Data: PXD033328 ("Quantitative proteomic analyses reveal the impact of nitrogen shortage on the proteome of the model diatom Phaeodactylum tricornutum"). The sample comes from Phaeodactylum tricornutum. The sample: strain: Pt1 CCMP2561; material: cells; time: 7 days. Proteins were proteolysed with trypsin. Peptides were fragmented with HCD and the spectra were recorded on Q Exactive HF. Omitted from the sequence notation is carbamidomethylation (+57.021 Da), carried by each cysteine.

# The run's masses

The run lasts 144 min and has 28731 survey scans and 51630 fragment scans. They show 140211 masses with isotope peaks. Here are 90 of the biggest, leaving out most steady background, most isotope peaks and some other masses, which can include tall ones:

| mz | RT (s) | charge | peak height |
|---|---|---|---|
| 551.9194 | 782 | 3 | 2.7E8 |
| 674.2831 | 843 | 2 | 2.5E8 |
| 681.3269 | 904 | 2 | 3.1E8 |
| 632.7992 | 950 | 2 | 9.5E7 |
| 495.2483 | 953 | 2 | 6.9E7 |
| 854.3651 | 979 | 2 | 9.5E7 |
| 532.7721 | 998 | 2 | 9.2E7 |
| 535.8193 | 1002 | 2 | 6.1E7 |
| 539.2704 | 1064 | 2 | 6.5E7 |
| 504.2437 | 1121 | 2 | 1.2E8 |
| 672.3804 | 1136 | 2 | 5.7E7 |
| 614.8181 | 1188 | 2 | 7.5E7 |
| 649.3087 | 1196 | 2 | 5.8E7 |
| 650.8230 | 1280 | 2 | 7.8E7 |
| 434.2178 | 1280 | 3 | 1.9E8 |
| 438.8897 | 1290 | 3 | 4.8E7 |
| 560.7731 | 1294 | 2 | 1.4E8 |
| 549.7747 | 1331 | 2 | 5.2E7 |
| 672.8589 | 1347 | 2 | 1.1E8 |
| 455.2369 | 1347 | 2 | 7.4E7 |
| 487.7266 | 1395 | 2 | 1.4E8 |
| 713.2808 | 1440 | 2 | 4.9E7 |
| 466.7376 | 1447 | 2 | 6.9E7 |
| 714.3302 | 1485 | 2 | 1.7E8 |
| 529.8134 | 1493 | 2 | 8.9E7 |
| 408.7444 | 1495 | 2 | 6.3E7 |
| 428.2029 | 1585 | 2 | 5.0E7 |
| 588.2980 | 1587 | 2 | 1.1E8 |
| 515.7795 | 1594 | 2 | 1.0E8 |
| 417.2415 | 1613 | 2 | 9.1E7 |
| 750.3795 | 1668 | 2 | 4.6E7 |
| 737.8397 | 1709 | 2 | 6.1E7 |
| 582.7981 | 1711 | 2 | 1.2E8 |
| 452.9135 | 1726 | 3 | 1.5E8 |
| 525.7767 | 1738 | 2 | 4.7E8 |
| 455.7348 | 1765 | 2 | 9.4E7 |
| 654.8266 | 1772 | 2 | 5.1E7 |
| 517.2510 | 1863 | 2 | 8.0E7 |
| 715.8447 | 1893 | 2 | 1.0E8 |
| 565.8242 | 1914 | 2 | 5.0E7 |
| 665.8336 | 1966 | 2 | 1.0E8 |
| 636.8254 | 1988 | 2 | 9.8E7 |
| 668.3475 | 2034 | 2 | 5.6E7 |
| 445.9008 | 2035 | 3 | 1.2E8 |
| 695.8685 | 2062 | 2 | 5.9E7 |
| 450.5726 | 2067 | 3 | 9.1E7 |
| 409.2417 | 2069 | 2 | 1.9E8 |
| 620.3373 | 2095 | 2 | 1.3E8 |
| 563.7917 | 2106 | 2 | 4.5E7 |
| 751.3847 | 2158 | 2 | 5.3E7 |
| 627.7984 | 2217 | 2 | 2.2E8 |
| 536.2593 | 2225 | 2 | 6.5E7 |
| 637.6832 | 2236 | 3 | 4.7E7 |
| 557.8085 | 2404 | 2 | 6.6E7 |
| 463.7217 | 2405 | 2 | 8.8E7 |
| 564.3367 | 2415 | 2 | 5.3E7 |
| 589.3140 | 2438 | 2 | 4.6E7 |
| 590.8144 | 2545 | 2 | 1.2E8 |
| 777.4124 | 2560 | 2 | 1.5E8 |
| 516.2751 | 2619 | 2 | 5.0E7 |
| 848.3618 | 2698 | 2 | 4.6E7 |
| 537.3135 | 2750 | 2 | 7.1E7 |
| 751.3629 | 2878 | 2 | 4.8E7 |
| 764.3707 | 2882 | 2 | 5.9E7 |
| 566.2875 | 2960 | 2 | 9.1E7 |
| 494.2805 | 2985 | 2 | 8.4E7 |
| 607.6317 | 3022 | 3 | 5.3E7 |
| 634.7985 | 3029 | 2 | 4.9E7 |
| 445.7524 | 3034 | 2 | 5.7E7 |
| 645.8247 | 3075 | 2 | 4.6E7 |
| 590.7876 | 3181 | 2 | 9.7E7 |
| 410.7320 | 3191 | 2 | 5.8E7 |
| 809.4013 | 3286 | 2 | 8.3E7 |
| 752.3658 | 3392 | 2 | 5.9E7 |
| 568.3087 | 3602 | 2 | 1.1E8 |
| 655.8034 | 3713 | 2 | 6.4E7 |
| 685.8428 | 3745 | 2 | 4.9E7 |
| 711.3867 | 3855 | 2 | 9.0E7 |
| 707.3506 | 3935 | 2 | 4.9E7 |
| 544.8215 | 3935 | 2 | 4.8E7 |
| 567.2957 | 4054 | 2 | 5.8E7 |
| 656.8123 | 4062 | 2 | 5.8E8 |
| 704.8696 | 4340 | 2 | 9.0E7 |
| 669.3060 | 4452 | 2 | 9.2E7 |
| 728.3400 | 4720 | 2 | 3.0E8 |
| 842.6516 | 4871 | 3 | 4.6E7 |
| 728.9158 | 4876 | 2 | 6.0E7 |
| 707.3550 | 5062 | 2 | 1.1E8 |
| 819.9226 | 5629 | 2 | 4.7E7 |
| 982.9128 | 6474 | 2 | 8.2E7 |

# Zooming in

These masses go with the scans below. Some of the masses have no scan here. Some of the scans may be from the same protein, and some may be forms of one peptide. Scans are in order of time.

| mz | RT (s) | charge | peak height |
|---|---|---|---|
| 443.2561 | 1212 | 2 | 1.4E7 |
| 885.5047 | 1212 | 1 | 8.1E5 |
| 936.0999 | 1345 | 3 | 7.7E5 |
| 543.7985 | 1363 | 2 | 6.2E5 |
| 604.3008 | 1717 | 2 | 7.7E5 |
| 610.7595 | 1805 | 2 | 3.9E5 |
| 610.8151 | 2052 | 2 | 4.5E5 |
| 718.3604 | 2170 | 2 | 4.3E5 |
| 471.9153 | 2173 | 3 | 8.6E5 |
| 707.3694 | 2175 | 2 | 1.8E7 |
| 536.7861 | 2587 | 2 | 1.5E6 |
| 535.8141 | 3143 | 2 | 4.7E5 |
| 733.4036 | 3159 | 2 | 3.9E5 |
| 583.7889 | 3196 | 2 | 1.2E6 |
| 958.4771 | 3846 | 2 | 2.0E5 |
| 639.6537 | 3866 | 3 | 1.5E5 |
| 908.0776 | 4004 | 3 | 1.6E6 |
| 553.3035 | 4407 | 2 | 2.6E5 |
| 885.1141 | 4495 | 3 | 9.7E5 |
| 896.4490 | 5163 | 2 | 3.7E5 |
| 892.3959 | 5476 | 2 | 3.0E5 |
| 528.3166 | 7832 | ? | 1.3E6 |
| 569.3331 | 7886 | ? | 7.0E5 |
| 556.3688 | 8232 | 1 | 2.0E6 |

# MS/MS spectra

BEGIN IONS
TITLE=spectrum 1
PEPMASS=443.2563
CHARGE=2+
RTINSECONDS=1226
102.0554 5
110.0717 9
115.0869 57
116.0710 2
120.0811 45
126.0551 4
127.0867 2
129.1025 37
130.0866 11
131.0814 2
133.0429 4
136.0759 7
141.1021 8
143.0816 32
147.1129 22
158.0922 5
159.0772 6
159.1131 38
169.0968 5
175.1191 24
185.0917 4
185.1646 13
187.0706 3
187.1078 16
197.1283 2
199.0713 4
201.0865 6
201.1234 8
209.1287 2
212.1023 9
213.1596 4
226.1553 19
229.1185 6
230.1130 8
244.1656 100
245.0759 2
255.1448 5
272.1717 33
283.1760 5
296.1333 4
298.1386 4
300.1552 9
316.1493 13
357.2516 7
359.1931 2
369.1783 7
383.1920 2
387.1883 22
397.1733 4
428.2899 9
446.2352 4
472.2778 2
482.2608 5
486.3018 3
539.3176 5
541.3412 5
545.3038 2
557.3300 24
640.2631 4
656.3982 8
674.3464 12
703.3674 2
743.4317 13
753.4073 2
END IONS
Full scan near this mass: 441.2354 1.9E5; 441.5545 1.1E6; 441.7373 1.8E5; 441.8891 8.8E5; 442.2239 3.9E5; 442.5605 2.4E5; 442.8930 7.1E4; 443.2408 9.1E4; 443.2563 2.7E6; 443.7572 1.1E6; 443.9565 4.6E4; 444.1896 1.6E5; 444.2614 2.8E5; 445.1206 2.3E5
What it could be: {"AASVEALPK": 0.99}
Annotated peaks:
imm(E): 102.06
a2: 115.09
y1-18: 129.10
y1-17: 130.09
int AS-28: 131.08
b2: 143.08
y1: 147.11
int AS: 159.08
int SV-28: 159.11
int SV-18: 169.10
int SV: 187.11
int EA: 201.09
int VE-28: 201.12
b3-18: 212.10
y2-18: 226.16
int VE: 229.12
b3: 230.11
y2: 244.17
int SVE-18: 298.14
int VEA: 300.16
int SVE: 316.15
y3: 357.25
int ASVE: 387.19
y4: 428.29
y5-18: 539.32
y5: 557.33
y6: 656.40
y7: 743.43

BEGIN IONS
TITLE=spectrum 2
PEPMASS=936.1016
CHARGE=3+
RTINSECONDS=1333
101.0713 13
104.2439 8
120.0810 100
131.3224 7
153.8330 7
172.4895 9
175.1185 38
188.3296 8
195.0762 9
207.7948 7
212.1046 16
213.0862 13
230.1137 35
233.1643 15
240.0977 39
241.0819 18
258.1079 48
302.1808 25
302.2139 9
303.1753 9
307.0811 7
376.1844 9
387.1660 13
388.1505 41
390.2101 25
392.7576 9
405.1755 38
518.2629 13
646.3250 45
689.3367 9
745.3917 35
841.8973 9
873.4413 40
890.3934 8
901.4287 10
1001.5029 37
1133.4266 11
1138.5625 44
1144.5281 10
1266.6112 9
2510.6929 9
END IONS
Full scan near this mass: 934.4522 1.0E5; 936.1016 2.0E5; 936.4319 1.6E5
What it could be: {"QEFLDTSSNTATDQQHQQVQQSQR via the M+2 peak": 0.95}
Annotated peaks:
a1: 101.07
imm(F): 120.08
y1: 175.12
a2: 230.11
b2-18: 240.10
b2-17: 241.08
b2: 258.11
y2: 303.18
int FLD: 376.18
b3-18: 387.17
b3-17: 388.15
y3: 390.21
b3: 405.18
b4: 518.26
y5: 646.33
y11-17^2+: 689.34
y6: 745.39
y7: 873.44
b8-18: 890.39
y8: 1001.50
y9: 1138.56
y10: 1266.61

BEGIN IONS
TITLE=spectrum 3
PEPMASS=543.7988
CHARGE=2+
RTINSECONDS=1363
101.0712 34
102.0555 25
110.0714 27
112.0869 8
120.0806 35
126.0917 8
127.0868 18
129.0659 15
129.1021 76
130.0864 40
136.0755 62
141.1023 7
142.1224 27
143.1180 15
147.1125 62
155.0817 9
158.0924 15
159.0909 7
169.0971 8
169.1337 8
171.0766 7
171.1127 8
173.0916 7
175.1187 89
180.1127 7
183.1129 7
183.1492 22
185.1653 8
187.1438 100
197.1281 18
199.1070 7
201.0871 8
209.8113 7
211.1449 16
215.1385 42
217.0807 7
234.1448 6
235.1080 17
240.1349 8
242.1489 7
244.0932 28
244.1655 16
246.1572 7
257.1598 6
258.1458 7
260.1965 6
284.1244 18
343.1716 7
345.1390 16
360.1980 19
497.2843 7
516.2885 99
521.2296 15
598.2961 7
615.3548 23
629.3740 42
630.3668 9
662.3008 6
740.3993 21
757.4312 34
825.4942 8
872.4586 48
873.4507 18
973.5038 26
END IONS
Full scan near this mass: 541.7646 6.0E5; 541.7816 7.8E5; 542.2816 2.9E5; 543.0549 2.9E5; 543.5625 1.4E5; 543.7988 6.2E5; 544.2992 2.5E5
What it could be: {"ITDQLGVNAR": 0.99}
Annotated peaks:
imm(Q): 101.07
imm(R-17): 112.09
int LG-28: 143.12
y1-17: 158.09
int LG: 171.11
y1: 175.12
a2: 187.14
b2-18: 197.13
b2: 215.14
int TD: 217.08
int QL: 242.15
int DQ: 244.09
y2: 246.16
y3-17: 343.17
int TDQ: 345.14
y3: 360.20
y5: 516.29
y6: 629.37
y7-17: 740.40
y7: 757.43
y8: 872.46
y9: 973.50

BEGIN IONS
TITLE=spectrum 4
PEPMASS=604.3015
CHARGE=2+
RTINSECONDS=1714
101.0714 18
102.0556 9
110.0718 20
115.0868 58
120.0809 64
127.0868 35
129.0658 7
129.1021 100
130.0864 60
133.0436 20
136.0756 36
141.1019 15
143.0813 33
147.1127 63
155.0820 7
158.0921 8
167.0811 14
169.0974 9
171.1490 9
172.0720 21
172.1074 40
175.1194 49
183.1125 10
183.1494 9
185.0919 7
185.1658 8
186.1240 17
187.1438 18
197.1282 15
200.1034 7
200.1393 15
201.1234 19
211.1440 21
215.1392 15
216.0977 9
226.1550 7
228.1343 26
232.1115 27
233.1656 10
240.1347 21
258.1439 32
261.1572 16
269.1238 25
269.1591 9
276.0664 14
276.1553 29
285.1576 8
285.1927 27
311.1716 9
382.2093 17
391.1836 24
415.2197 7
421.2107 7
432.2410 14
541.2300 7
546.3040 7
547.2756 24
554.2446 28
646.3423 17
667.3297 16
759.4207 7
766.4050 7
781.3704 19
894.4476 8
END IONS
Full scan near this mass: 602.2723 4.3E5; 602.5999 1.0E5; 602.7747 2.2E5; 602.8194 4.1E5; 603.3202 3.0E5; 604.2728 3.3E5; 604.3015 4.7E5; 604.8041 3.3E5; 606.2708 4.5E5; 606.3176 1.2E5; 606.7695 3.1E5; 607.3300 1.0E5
What it could be: {"AAGNLNIYDEK": 0.99}
Annotated peaks:
imm(E): 102.06
a2: 115.09
y1-18: 129.10
y1-17: 130.09
imm(Y): 136.08
b2: 143.08
y1: 147.11
a3: 172.11
b3: 200.10
y2-18: 258.14
y2: 276.16
int GNL: 285.16
y3: 391.18
y4: 554.24
y5: 667.33
y6: 781.37
y7: 894.45

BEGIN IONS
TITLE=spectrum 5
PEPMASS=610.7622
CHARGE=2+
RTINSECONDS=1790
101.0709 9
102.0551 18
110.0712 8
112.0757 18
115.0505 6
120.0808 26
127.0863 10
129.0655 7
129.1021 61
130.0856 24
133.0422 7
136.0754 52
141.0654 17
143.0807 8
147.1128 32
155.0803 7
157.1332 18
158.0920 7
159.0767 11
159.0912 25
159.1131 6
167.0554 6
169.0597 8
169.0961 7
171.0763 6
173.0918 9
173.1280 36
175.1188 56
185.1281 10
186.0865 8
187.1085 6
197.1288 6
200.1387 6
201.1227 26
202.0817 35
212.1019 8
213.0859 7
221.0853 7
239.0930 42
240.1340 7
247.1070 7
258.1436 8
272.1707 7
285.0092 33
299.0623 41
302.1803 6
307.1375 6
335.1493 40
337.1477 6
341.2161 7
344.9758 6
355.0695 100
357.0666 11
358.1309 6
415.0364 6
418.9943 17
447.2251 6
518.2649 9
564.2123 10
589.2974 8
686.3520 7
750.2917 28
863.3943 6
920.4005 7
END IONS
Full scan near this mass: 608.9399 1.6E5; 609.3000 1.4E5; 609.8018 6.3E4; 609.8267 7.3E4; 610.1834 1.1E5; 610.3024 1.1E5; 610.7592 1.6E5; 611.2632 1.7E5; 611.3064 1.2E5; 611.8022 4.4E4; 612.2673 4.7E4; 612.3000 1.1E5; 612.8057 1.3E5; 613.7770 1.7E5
What it could be: {"ANDGLWNDCR": 0.99}
Annotated peaks:
imm(C(cam)): 133.04
a2: 158.09
imm(W): 159.09
b2-17: 169.06
y1: 175.12
b2: 186.09
y2: 335.15
b4: 358.13
y4: 564.21
y5: 750.29
y6: 863.39
y7: 920.40

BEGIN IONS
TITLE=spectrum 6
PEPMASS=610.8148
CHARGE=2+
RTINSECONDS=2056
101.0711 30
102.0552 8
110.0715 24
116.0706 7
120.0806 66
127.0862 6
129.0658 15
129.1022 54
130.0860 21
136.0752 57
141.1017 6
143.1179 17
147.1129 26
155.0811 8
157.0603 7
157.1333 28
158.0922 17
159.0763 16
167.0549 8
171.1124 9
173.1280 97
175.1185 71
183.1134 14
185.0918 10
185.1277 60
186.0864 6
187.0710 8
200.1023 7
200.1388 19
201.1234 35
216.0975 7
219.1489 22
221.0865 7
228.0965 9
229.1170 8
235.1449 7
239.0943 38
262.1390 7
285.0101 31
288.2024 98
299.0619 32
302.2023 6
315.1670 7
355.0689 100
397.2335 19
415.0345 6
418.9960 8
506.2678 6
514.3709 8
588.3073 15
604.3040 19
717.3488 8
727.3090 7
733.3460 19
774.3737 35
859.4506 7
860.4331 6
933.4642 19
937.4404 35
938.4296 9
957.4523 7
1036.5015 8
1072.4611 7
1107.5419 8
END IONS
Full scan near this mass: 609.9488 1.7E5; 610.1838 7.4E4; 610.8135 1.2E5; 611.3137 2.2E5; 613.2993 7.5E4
What it could be: {"IAVYGEGNELR": 0.99}
Annotated peaks:
imm(E): 102.06
imm(Y): 136.08
a2: 157.13
y1-17: 158.09
y1: 175.12
b2: 185.13
y2: 288.20
y5: 588.31
y6: 717.35
y7: 774.37
y8: 937.44
y9: 1036.50
y10: 1107.54

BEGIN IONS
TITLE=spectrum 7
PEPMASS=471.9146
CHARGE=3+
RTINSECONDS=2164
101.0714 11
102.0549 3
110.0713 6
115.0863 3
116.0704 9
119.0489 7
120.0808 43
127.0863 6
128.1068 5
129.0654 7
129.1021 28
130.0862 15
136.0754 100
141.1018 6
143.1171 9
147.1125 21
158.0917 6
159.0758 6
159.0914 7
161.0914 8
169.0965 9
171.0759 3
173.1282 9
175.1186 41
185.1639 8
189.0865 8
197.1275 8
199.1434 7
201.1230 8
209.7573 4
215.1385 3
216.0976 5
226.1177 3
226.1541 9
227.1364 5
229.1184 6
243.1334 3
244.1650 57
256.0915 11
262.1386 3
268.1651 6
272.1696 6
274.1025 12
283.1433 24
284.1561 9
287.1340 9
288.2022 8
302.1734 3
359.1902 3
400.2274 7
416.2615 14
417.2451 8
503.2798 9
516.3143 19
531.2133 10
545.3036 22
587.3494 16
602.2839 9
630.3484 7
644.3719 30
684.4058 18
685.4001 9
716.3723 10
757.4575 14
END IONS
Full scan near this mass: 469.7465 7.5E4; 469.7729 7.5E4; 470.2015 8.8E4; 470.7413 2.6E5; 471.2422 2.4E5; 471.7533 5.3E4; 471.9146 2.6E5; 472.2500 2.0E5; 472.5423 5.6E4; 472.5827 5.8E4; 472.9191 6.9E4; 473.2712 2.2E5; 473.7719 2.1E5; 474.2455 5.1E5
What it could be: {"TGQSQLDPAVIER": 0.99}
Annotated peaks:
imm(Q): 101.07
imm(E): 102.05
y1-17: 158.09
b2: 159.08
y1: 175.12
b3: 287.13
y3: 417.25
y4: 516.31
y5: 587.35
y6: 684.41

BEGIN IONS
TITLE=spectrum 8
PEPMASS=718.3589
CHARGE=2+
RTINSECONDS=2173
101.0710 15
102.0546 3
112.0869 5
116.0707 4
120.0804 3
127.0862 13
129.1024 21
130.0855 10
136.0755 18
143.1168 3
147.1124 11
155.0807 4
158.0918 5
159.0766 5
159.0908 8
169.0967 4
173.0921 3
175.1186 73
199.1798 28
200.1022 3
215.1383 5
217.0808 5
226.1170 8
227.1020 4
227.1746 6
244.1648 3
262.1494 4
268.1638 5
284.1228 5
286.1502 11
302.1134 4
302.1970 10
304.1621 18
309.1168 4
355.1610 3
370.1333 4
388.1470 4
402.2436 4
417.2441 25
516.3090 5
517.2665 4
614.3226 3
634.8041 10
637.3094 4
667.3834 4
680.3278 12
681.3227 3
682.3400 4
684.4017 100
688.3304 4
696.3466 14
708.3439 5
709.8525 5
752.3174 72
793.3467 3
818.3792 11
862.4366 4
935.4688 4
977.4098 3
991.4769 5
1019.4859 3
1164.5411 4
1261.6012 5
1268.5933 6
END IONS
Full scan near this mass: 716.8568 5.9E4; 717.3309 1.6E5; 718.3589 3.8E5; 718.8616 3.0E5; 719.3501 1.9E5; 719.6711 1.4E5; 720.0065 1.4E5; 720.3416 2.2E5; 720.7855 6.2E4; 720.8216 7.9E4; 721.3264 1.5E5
Compared with scan 7, this peptide measures about 21.98 Da heavier. Shared peaks include scan 7's b2, y1, y3, y4 and y6.
What it could be: {"TGQSQLDPAVIER with a sodium ion in place of a proton (+21.982 Da) (unlocalised)": 0.90}
Annotated peaks:
imm(Q): 101.07
imm(E): 102.05
imm(R-17): 112.09
y1-17: 158.09
b2: 159.08
int PA: 169.10
y1: 175.12
int PAV: 268.16
y2-18: 286.15
y2: 304.16
y3: 417.24
y4: 516.31
y6-17: 667.38
y6: 684.40
prec-17^2+: 709.85
b7: 752.32
a10: 991.48
b10: 1019.49
b12: 1261.60

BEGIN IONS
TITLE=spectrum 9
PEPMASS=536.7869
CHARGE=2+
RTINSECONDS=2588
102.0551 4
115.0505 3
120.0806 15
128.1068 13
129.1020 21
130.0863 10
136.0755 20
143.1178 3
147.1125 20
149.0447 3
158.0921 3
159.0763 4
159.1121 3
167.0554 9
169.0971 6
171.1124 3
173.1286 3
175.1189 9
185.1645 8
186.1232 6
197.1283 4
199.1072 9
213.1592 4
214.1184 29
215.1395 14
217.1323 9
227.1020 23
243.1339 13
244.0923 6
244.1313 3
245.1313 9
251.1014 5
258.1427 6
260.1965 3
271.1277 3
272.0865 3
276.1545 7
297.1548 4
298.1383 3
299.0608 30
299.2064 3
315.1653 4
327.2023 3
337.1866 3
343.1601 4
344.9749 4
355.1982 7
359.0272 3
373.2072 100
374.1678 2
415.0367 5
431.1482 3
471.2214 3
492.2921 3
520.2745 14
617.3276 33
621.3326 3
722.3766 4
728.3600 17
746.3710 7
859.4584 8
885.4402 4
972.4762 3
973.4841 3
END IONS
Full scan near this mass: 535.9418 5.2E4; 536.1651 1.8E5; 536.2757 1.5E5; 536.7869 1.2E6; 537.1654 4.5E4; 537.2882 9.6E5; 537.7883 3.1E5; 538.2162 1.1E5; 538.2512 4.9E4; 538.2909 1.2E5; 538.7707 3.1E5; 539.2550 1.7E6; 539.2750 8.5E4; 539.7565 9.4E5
What it could be: {"GGVIEPFPEK": 0.99}
Annotated peaks:
imm(E): 102.06
b2: 115.05
imm(F): 120.08
y1-18: 129.10
y1-17: 130.09
y1: 147.11
int VI-28: 185.16
a3: 186.12
int EP-28: 199.11
int VI: 213.16
b3: 214.12
int IE-28: 215.14
int EP: 227.10
int IE: 243.13
y2-18: 258.14
y2: 276.15
a4: 299.21
b4: 327.20
y3-18: 355.20
y3: 373.21
int EPF: 374.17
int EPFP: 471.22
y4: 520.27
y5: 617.33
y6-18: 728.36
y6: 746.37
y7: 859.46

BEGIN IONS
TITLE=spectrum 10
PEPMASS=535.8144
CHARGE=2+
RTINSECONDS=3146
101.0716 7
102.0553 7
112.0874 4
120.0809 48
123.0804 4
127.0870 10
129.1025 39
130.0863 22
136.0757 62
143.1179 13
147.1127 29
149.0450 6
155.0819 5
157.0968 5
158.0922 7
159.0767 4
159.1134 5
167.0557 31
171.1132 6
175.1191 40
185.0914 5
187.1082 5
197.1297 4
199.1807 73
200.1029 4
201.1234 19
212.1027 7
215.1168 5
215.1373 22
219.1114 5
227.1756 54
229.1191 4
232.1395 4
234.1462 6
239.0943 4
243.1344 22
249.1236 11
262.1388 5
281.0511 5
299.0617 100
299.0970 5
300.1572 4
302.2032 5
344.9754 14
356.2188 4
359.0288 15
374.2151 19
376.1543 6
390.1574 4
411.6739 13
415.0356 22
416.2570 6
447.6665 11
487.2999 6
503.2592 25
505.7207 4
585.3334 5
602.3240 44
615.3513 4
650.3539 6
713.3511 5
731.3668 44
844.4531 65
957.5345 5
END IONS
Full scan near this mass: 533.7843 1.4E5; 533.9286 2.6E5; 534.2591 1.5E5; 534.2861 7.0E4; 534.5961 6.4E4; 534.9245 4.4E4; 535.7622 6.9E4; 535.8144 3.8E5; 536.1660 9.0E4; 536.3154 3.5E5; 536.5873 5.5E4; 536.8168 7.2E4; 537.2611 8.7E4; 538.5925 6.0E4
What it could be: {"LLLEVEAAGR": 0.99}
Annotated peaks:
imm(E): 102.06
imm(R-17): 112.09
y1-17: 158.09
y1: 175.12
a2: 199.18
int AAG: 200.10
y2-17: 215.12
b2: 227.18
y2: 232.14
int VEA: 300.16
int LLE: 356.22
y4: 374.22
y5: 503.26
y6: 602.32
y7-18: 713.35
y7: 731.37
y8: 844.45
y9: 957.53

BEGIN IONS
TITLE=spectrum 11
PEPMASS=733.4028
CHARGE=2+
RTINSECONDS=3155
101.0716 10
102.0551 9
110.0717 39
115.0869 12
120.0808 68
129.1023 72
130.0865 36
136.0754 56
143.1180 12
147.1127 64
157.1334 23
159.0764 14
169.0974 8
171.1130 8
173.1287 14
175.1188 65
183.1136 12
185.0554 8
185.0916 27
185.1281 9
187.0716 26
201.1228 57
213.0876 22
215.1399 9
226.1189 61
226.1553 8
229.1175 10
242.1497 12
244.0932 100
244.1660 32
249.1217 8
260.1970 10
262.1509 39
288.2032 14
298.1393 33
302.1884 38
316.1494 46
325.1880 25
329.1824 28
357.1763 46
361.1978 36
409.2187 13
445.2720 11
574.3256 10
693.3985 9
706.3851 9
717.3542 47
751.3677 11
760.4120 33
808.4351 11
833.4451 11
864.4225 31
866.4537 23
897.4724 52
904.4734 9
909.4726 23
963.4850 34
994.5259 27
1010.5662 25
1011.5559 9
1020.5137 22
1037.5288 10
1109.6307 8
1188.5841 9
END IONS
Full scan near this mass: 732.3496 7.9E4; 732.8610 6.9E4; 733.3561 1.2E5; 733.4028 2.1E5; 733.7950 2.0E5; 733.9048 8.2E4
What it could be: {"DAGIVLHSVEGGALK": 0.99}
Annotated peaks:
imm(E): 102.06
imm(H): 110.07
y1-18: 129.10
y1-17: 130.09
y1: 147.11
a2: 159.08
b2: 187.07
int AGI: 242.15
b3: 244.09
y2: 260.20
int SVE-18: 298.14
int SVE: 316.15
a4: 329.18
b4: 357.18
y5: 445.27
y6: 574.33
b7: 706.39
y8: 760.41
y9: 897.47
y10: 1010.57
y11: 1109.63
b13-18: 1188.58

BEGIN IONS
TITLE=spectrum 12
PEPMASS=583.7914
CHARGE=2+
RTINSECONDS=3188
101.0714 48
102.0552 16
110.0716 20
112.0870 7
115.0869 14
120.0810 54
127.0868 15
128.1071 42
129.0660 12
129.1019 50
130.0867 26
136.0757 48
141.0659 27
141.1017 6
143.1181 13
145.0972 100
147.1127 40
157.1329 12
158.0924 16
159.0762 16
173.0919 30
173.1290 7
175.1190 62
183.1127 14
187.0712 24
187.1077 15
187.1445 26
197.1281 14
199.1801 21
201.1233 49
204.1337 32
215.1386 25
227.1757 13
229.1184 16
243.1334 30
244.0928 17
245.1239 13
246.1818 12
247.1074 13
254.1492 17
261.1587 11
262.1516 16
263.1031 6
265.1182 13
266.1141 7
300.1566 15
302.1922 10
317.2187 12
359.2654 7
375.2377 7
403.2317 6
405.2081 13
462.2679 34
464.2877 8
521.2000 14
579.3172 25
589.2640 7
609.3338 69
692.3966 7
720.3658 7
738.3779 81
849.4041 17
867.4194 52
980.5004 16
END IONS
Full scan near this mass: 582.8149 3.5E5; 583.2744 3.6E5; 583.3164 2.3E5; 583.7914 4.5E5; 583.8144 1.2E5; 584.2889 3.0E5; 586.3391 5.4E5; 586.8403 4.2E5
What it could be: {"ADLEEFSISR": 0.90}
Annotated peaks:
imm(E): 102.06
imm(R-17): 112.09
imm(F): 120.08
y1-17: 158.09
a2: 159.08
y1: 175.12
b2: 187.07
y2-17: 245.12
y2: 262.15
b3: 300.16
y3: 375.24
y4: 462.27
y5: 609.33
y6-18: 720.37
y6: 738.38
y7-18: 849.40
y7: 867.42
y8: 980.50

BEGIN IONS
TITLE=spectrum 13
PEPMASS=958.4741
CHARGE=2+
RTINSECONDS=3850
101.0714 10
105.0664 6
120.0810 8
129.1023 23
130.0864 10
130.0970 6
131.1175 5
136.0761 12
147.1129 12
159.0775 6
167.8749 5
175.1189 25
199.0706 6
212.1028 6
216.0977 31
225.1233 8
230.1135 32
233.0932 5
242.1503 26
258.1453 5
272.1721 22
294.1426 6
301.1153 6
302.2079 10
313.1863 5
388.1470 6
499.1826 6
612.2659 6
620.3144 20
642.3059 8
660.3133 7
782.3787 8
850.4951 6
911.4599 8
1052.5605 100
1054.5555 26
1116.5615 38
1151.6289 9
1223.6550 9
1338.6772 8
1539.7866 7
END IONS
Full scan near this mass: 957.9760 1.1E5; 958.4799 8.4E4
What it could be: {"LQASNDAVPM[Oxidation]IVCEVPR via the M+1 peak": 0.85}
Annotated peaks:
imm(Q): 101.07
y1: 175.12
b2-17: 225.12
b2: 242.15
y2: 272.17
int NDA: 301.12
b3: 313.19
int ASND: 388.15
b6-17: 612.27
y5-18: 642.31
y5: 660.31
y9-64: 1052.56
y9: 1116.56
y10-64: 1151.63

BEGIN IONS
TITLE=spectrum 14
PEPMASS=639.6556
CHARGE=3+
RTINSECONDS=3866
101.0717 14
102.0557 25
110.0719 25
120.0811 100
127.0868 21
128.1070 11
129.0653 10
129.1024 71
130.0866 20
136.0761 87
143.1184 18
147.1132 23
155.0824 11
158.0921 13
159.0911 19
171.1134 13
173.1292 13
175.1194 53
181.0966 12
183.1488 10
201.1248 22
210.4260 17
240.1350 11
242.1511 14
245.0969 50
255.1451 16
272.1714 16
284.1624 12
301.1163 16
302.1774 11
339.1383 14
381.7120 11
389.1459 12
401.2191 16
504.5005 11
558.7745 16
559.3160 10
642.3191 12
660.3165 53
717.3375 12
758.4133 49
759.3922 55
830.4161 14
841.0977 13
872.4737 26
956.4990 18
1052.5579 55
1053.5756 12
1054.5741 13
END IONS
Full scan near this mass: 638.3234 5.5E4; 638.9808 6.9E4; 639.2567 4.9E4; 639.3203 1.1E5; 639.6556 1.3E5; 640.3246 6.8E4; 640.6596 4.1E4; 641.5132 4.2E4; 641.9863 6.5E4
What it could be: {"LQASNDAVPM[Oxidation]IVCEVPR via the M+2 peak": 0.90}
Annotated peaks:
imm(Q): 101.07
imm(E): 102.06
y1-17: 158.09
y1: 175.12
b2: 242.15
y2-17: 255.15
y2: 272.17
int NDA: 301.12
y9^2+: 558.77
y5: 660.32
y6: 759.39
y7: 872.47
y9-64: 1052.56

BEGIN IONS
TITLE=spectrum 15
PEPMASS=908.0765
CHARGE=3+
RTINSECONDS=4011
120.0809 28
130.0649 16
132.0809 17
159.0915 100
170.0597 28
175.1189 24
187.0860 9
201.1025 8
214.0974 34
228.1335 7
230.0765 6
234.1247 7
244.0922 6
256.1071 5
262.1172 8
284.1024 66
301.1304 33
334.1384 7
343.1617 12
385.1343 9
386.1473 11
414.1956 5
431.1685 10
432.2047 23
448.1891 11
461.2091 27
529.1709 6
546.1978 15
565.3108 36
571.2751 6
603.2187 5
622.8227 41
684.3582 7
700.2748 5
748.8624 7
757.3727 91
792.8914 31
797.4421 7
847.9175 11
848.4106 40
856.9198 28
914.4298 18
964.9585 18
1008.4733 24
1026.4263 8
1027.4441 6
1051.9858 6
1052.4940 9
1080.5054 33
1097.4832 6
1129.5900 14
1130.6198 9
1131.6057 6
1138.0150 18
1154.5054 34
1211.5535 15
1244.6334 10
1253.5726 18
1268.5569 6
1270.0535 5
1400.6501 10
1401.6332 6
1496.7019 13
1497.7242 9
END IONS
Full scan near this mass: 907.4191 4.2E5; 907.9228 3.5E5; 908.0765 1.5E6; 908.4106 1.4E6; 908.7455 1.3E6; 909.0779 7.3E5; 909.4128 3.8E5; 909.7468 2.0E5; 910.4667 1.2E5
What it could be: {"WNFDGSSTDQAPGDDSEVILRPCR": 0.99}
Annotated peaks:
imm(F): 120.08
imm(W): 159.09
y1: 175.12
int NF-28: 234.12
int DQ: 244.09
int NF: 262.12
b2-17: 284.10
b2: 301.13
int PGDD: 385.13
b3-17: 431.17
y3: 432.20
b3: 448.19
b4-17: 546.20
y9^2+: 565.31
y4-17: 571.28
b5-17: 603.22
y10^2+: 622.82
y5-17: 684.36
y13-17^2+: 748.86
y13^2+: 757.37
y14^2+: 792.89
y6-17: 797.44
y15-18^2+: 847.92
y15-17^2+: 848.41
y15^2+: 856.92
y16^2+: 914.43
y17^2+: 964.96
y18^2+: 1008.47
y19^2+: 1051.99
y19^2+ 13C: 1052.49
y20^2+: 1080.51
y21^2+: 1138.02
y22^2+: 1211.55
y10: 1244.63
y23^2+: 1268.56
y13-17: 1496.70
Further peaks fit a co-eluting peptide: LNDAFVGASSYLDGNDR (2+, m/z 907.42): b2 228.13, b3 343.16, b4 414.20, y4 461.21, y10 1097.48, y11 1154.51, y12 1253.57

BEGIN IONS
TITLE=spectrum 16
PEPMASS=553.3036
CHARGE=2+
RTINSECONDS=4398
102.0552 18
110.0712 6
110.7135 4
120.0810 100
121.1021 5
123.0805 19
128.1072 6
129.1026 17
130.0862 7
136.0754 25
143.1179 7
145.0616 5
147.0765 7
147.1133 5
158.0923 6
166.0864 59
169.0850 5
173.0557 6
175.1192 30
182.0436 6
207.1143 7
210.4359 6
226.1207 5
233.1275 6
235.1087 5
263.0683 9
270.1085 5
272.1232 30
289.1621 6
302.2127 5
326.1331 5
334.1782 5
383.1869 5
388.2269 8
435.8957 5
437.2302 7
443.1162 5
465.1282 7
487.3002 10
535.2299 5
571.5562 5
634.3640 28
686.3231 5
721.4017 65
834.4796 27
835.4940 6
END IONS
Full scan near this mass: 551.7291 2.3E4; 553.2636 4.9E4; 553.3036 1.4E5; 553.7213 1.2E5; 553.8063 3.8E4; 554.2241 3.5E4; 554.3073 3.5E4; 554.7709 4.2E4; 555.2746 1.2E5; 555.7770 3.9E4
What it could be: {"GDVISFVVGGR": 0.99}
Annotated peaks:
imm(F): 120.08
a2: 145.06
y1-17: 158.09
b2: 173.06
y1: 175.12
int SF-28: 207.11
int SF: 235.11
b3: 272.12
y3: 289.16
int SFV: 334.18
y4: 388.23
y5: 487.30
y6: 634.36
y7: 721.40
y8: 834.48

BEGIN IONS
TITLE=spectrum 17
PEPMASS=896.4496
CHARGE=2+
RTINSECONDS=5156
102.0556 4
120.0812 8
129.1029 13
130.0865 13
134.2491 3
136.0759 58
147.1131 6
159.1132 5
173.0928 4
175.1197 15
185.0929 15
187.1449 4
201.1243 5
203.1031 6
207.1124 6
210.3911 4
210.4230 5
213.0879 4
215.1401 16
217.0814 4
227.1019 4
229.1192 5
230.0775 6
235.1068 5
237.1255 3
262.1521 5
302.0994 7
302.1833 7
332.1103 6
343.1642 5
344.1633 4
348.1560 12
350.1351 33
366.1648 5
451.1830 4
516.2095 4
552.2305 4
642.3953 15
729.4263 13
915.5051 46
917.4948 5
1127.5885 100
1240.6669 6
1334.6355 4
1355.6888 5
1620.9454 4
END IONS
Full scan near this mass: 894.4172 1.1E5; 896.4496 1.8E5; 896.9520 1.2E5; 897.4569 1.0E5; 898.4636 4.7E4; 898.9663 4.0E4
What it could be: {"TTYADLPDWSPALVSR": 0.99}
Annotated peaks:
imm(Y): 136.08
y1: 175.12
b2-18: 185.09
int DL-28: 201.12
b2: 203.10
int YA-28: 207.11
int PD: 213.09
int DL: 229.12
int YA: 235.11
y2: 262.15
b3-18: 348.16
int YAD: 350.14
b3: 366.16
int TYAD: 451.18
b5: 552.23
y6: 642.40
y7: 729.43
y8: 915.51
y10: 1127.59
y11: 1240.67
y12: 1355.69

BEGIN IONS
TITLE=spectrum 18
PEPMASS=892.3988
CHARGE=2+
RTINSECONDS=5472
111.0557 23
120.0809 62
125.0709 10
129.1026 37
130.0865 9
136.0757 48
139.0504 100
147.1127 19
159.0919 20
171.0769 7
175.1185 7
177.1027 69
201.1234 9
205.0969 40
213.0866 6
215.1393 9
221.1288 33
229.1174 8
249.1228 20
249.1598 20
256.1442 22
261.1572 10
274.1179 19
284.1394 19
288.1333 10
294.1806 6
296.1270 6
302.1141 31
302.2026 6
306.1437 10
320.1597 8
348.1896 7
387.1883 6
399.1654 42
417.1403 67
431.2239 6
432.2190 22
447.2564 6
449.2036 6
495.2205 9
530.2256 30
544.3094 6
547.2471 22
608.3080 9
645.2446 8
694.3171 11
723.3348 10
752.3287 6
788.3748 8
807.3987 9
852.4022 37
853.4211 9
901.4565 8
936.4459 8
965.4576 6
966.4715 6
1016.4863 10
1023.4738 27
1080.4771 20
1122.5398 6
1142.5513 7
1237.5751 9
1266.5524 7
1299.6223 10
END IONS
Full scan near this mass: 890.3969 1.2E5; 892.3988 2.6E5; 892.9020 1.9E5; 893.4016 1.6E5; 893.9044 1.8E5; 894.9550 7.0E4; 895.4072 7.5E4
What it could be: {"GFTDPWDLEDLM[Oxidation]NSK": 0.99}
Annotated peaks:
imm(F): 120.08
y1-18: 129.10
y1-17: 130.09
y1: 147.11
imm(W): 159.09
a2: 177.10
b2: 205.10
b3-18: 288.13
b3: 306.14
y3: 348.19
int DPW: 399.17
y4-64: 431.22
y4: 495.22
y5-64: 544.31
y5: 608.31
y6: 723.33
y7-64: 788.37
y8-64: 901.46
y8: 965.46
y9-64: 1016.49
y9: 1080.48
y10: 1266.55
y11-64: 1299.62

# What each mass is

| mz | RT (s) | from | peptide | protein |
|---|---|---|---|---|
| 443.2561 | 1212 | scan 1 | AASVEALPK | Glutamine synthetase (B7G5A1) |
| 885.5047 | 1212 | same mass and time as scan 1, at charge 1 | AASVEALPK | Glutamine synthetase (B7G5A1) |
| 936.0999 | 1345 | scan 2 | QEFLDTSSNTATDQQHQQVQQSQR via the M+2 peak | HSF-type DNA-binding domain-containing protein (B7FS04) |
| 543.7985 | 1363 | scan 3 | ITDQLGVNAR | Small ribosomal subunit protein mS29 (A0A8J9WZL6) |
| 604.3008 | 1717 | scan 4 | AAGNLNIYDEK | Small ribosomal subunit protein mS29 (A0A8J9WZL6) |
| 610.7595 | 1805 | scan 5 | ANDGLWNDCR | SOUL heme-binding protein (B7GBC7) |
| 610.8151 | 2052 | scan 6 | IAVYGEGNELR | Glutamine synthetase (B7G5A1) |
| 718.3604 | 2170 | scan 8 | TGQSQLDPAVIER with a sodium ion in place of a proton (+21.982 Da); the site is not settled | Glutamine synthetase (B7G5A1) |
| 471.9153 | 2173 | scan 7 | TGQSQLDPAVIER | Glutamine synthetase (B7G5A1) |
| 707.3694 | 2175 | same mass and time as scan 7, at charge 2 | TGQSQLDPAVIER | Glutamine synthetase (B7G5A1) |
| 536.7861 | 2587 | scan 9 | GGVIEPFPEK | HSF-type DNA-binding domain-containing protein (B7FS04) |
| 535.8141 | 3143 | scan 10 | LLLEVEAAGR | HSF-type DNA-binding domain-containing protein (B7FS04) |
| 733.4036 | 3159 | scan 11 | DAGIVLHSVEGGALK | SOUL heme-binding protein (B7GBC7) |
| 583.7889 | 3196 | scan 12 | ADLEEFSISR | Small ribosomal subunit protein mS29 (A0A8J9WZL6) |
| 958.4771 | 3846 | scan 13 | LQASNDAVPM[Oxidation]IVCEVPR via the M+1 peak | Small ribosomal subunit protein mS29 (A0A8J9WZL6) |
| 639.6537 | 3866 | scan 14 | LQASNDAVPM[Oxidation]IVCEVPR via the M+2 peak | Small ribosomal subunit protein mS29 (A0A8J9WZL6) |
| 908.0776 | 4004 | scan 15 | WNFDGSSTDQAPGDDSEVILRPCR | Glutamine synthetase (B7G5A1) |
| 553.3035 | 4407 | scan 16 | GDVISFVVGGR | HSF-type DNA-binding domain-containing protein (B7FS04) |
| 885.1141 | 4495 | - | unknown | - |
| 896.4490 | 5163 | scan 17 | TTYADLPDWSPALVSR | Small ribosomal subunit protein mS29 (A0A8J9WZL6) |
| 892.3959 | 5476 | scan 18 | GFTDPWDLEDLM[Oxidation]NSK | Small ribosomal subunit protein mS29 (A0A8J9WZL6) |
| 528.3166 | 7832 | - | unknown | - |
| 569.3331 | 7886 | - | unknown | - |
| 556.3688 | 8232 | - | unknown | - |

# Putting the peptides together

- Scans 1, 6, 7, 8 and 15: 4 peptides of Glutamine synthetase (PHATRDRAFT_51092, B7G5A1). These scans cover residues 40-52, 88-120 and 329-339 of its 416 residues.
- Scans 2, 9, 10 and 16: 4 peptides of HSF-type DNA-binding domain-containing protein (PHATRDRAFT_43363, B7FS04). These scans cover residues 14-37, 222-231 and 235-255 of its 367 residues.
- Scans 3, 4, 12, 13, 14, 17 and 18: 6 peptides of Small ribosomal subunit protein mS29 (PTTT1_LOCUS7219, A0A8J9WZL6). These scans cover residues 38-48, 71-101, 404-413 and 550-576 of its 631 residues.
- Scans 5 and 11: 2 peptides of SOUL heme-binding protein (PHATRDRAFT_49656, B7GBC7). These scans cover residues 114-128 and 308-317 of its 399 residues.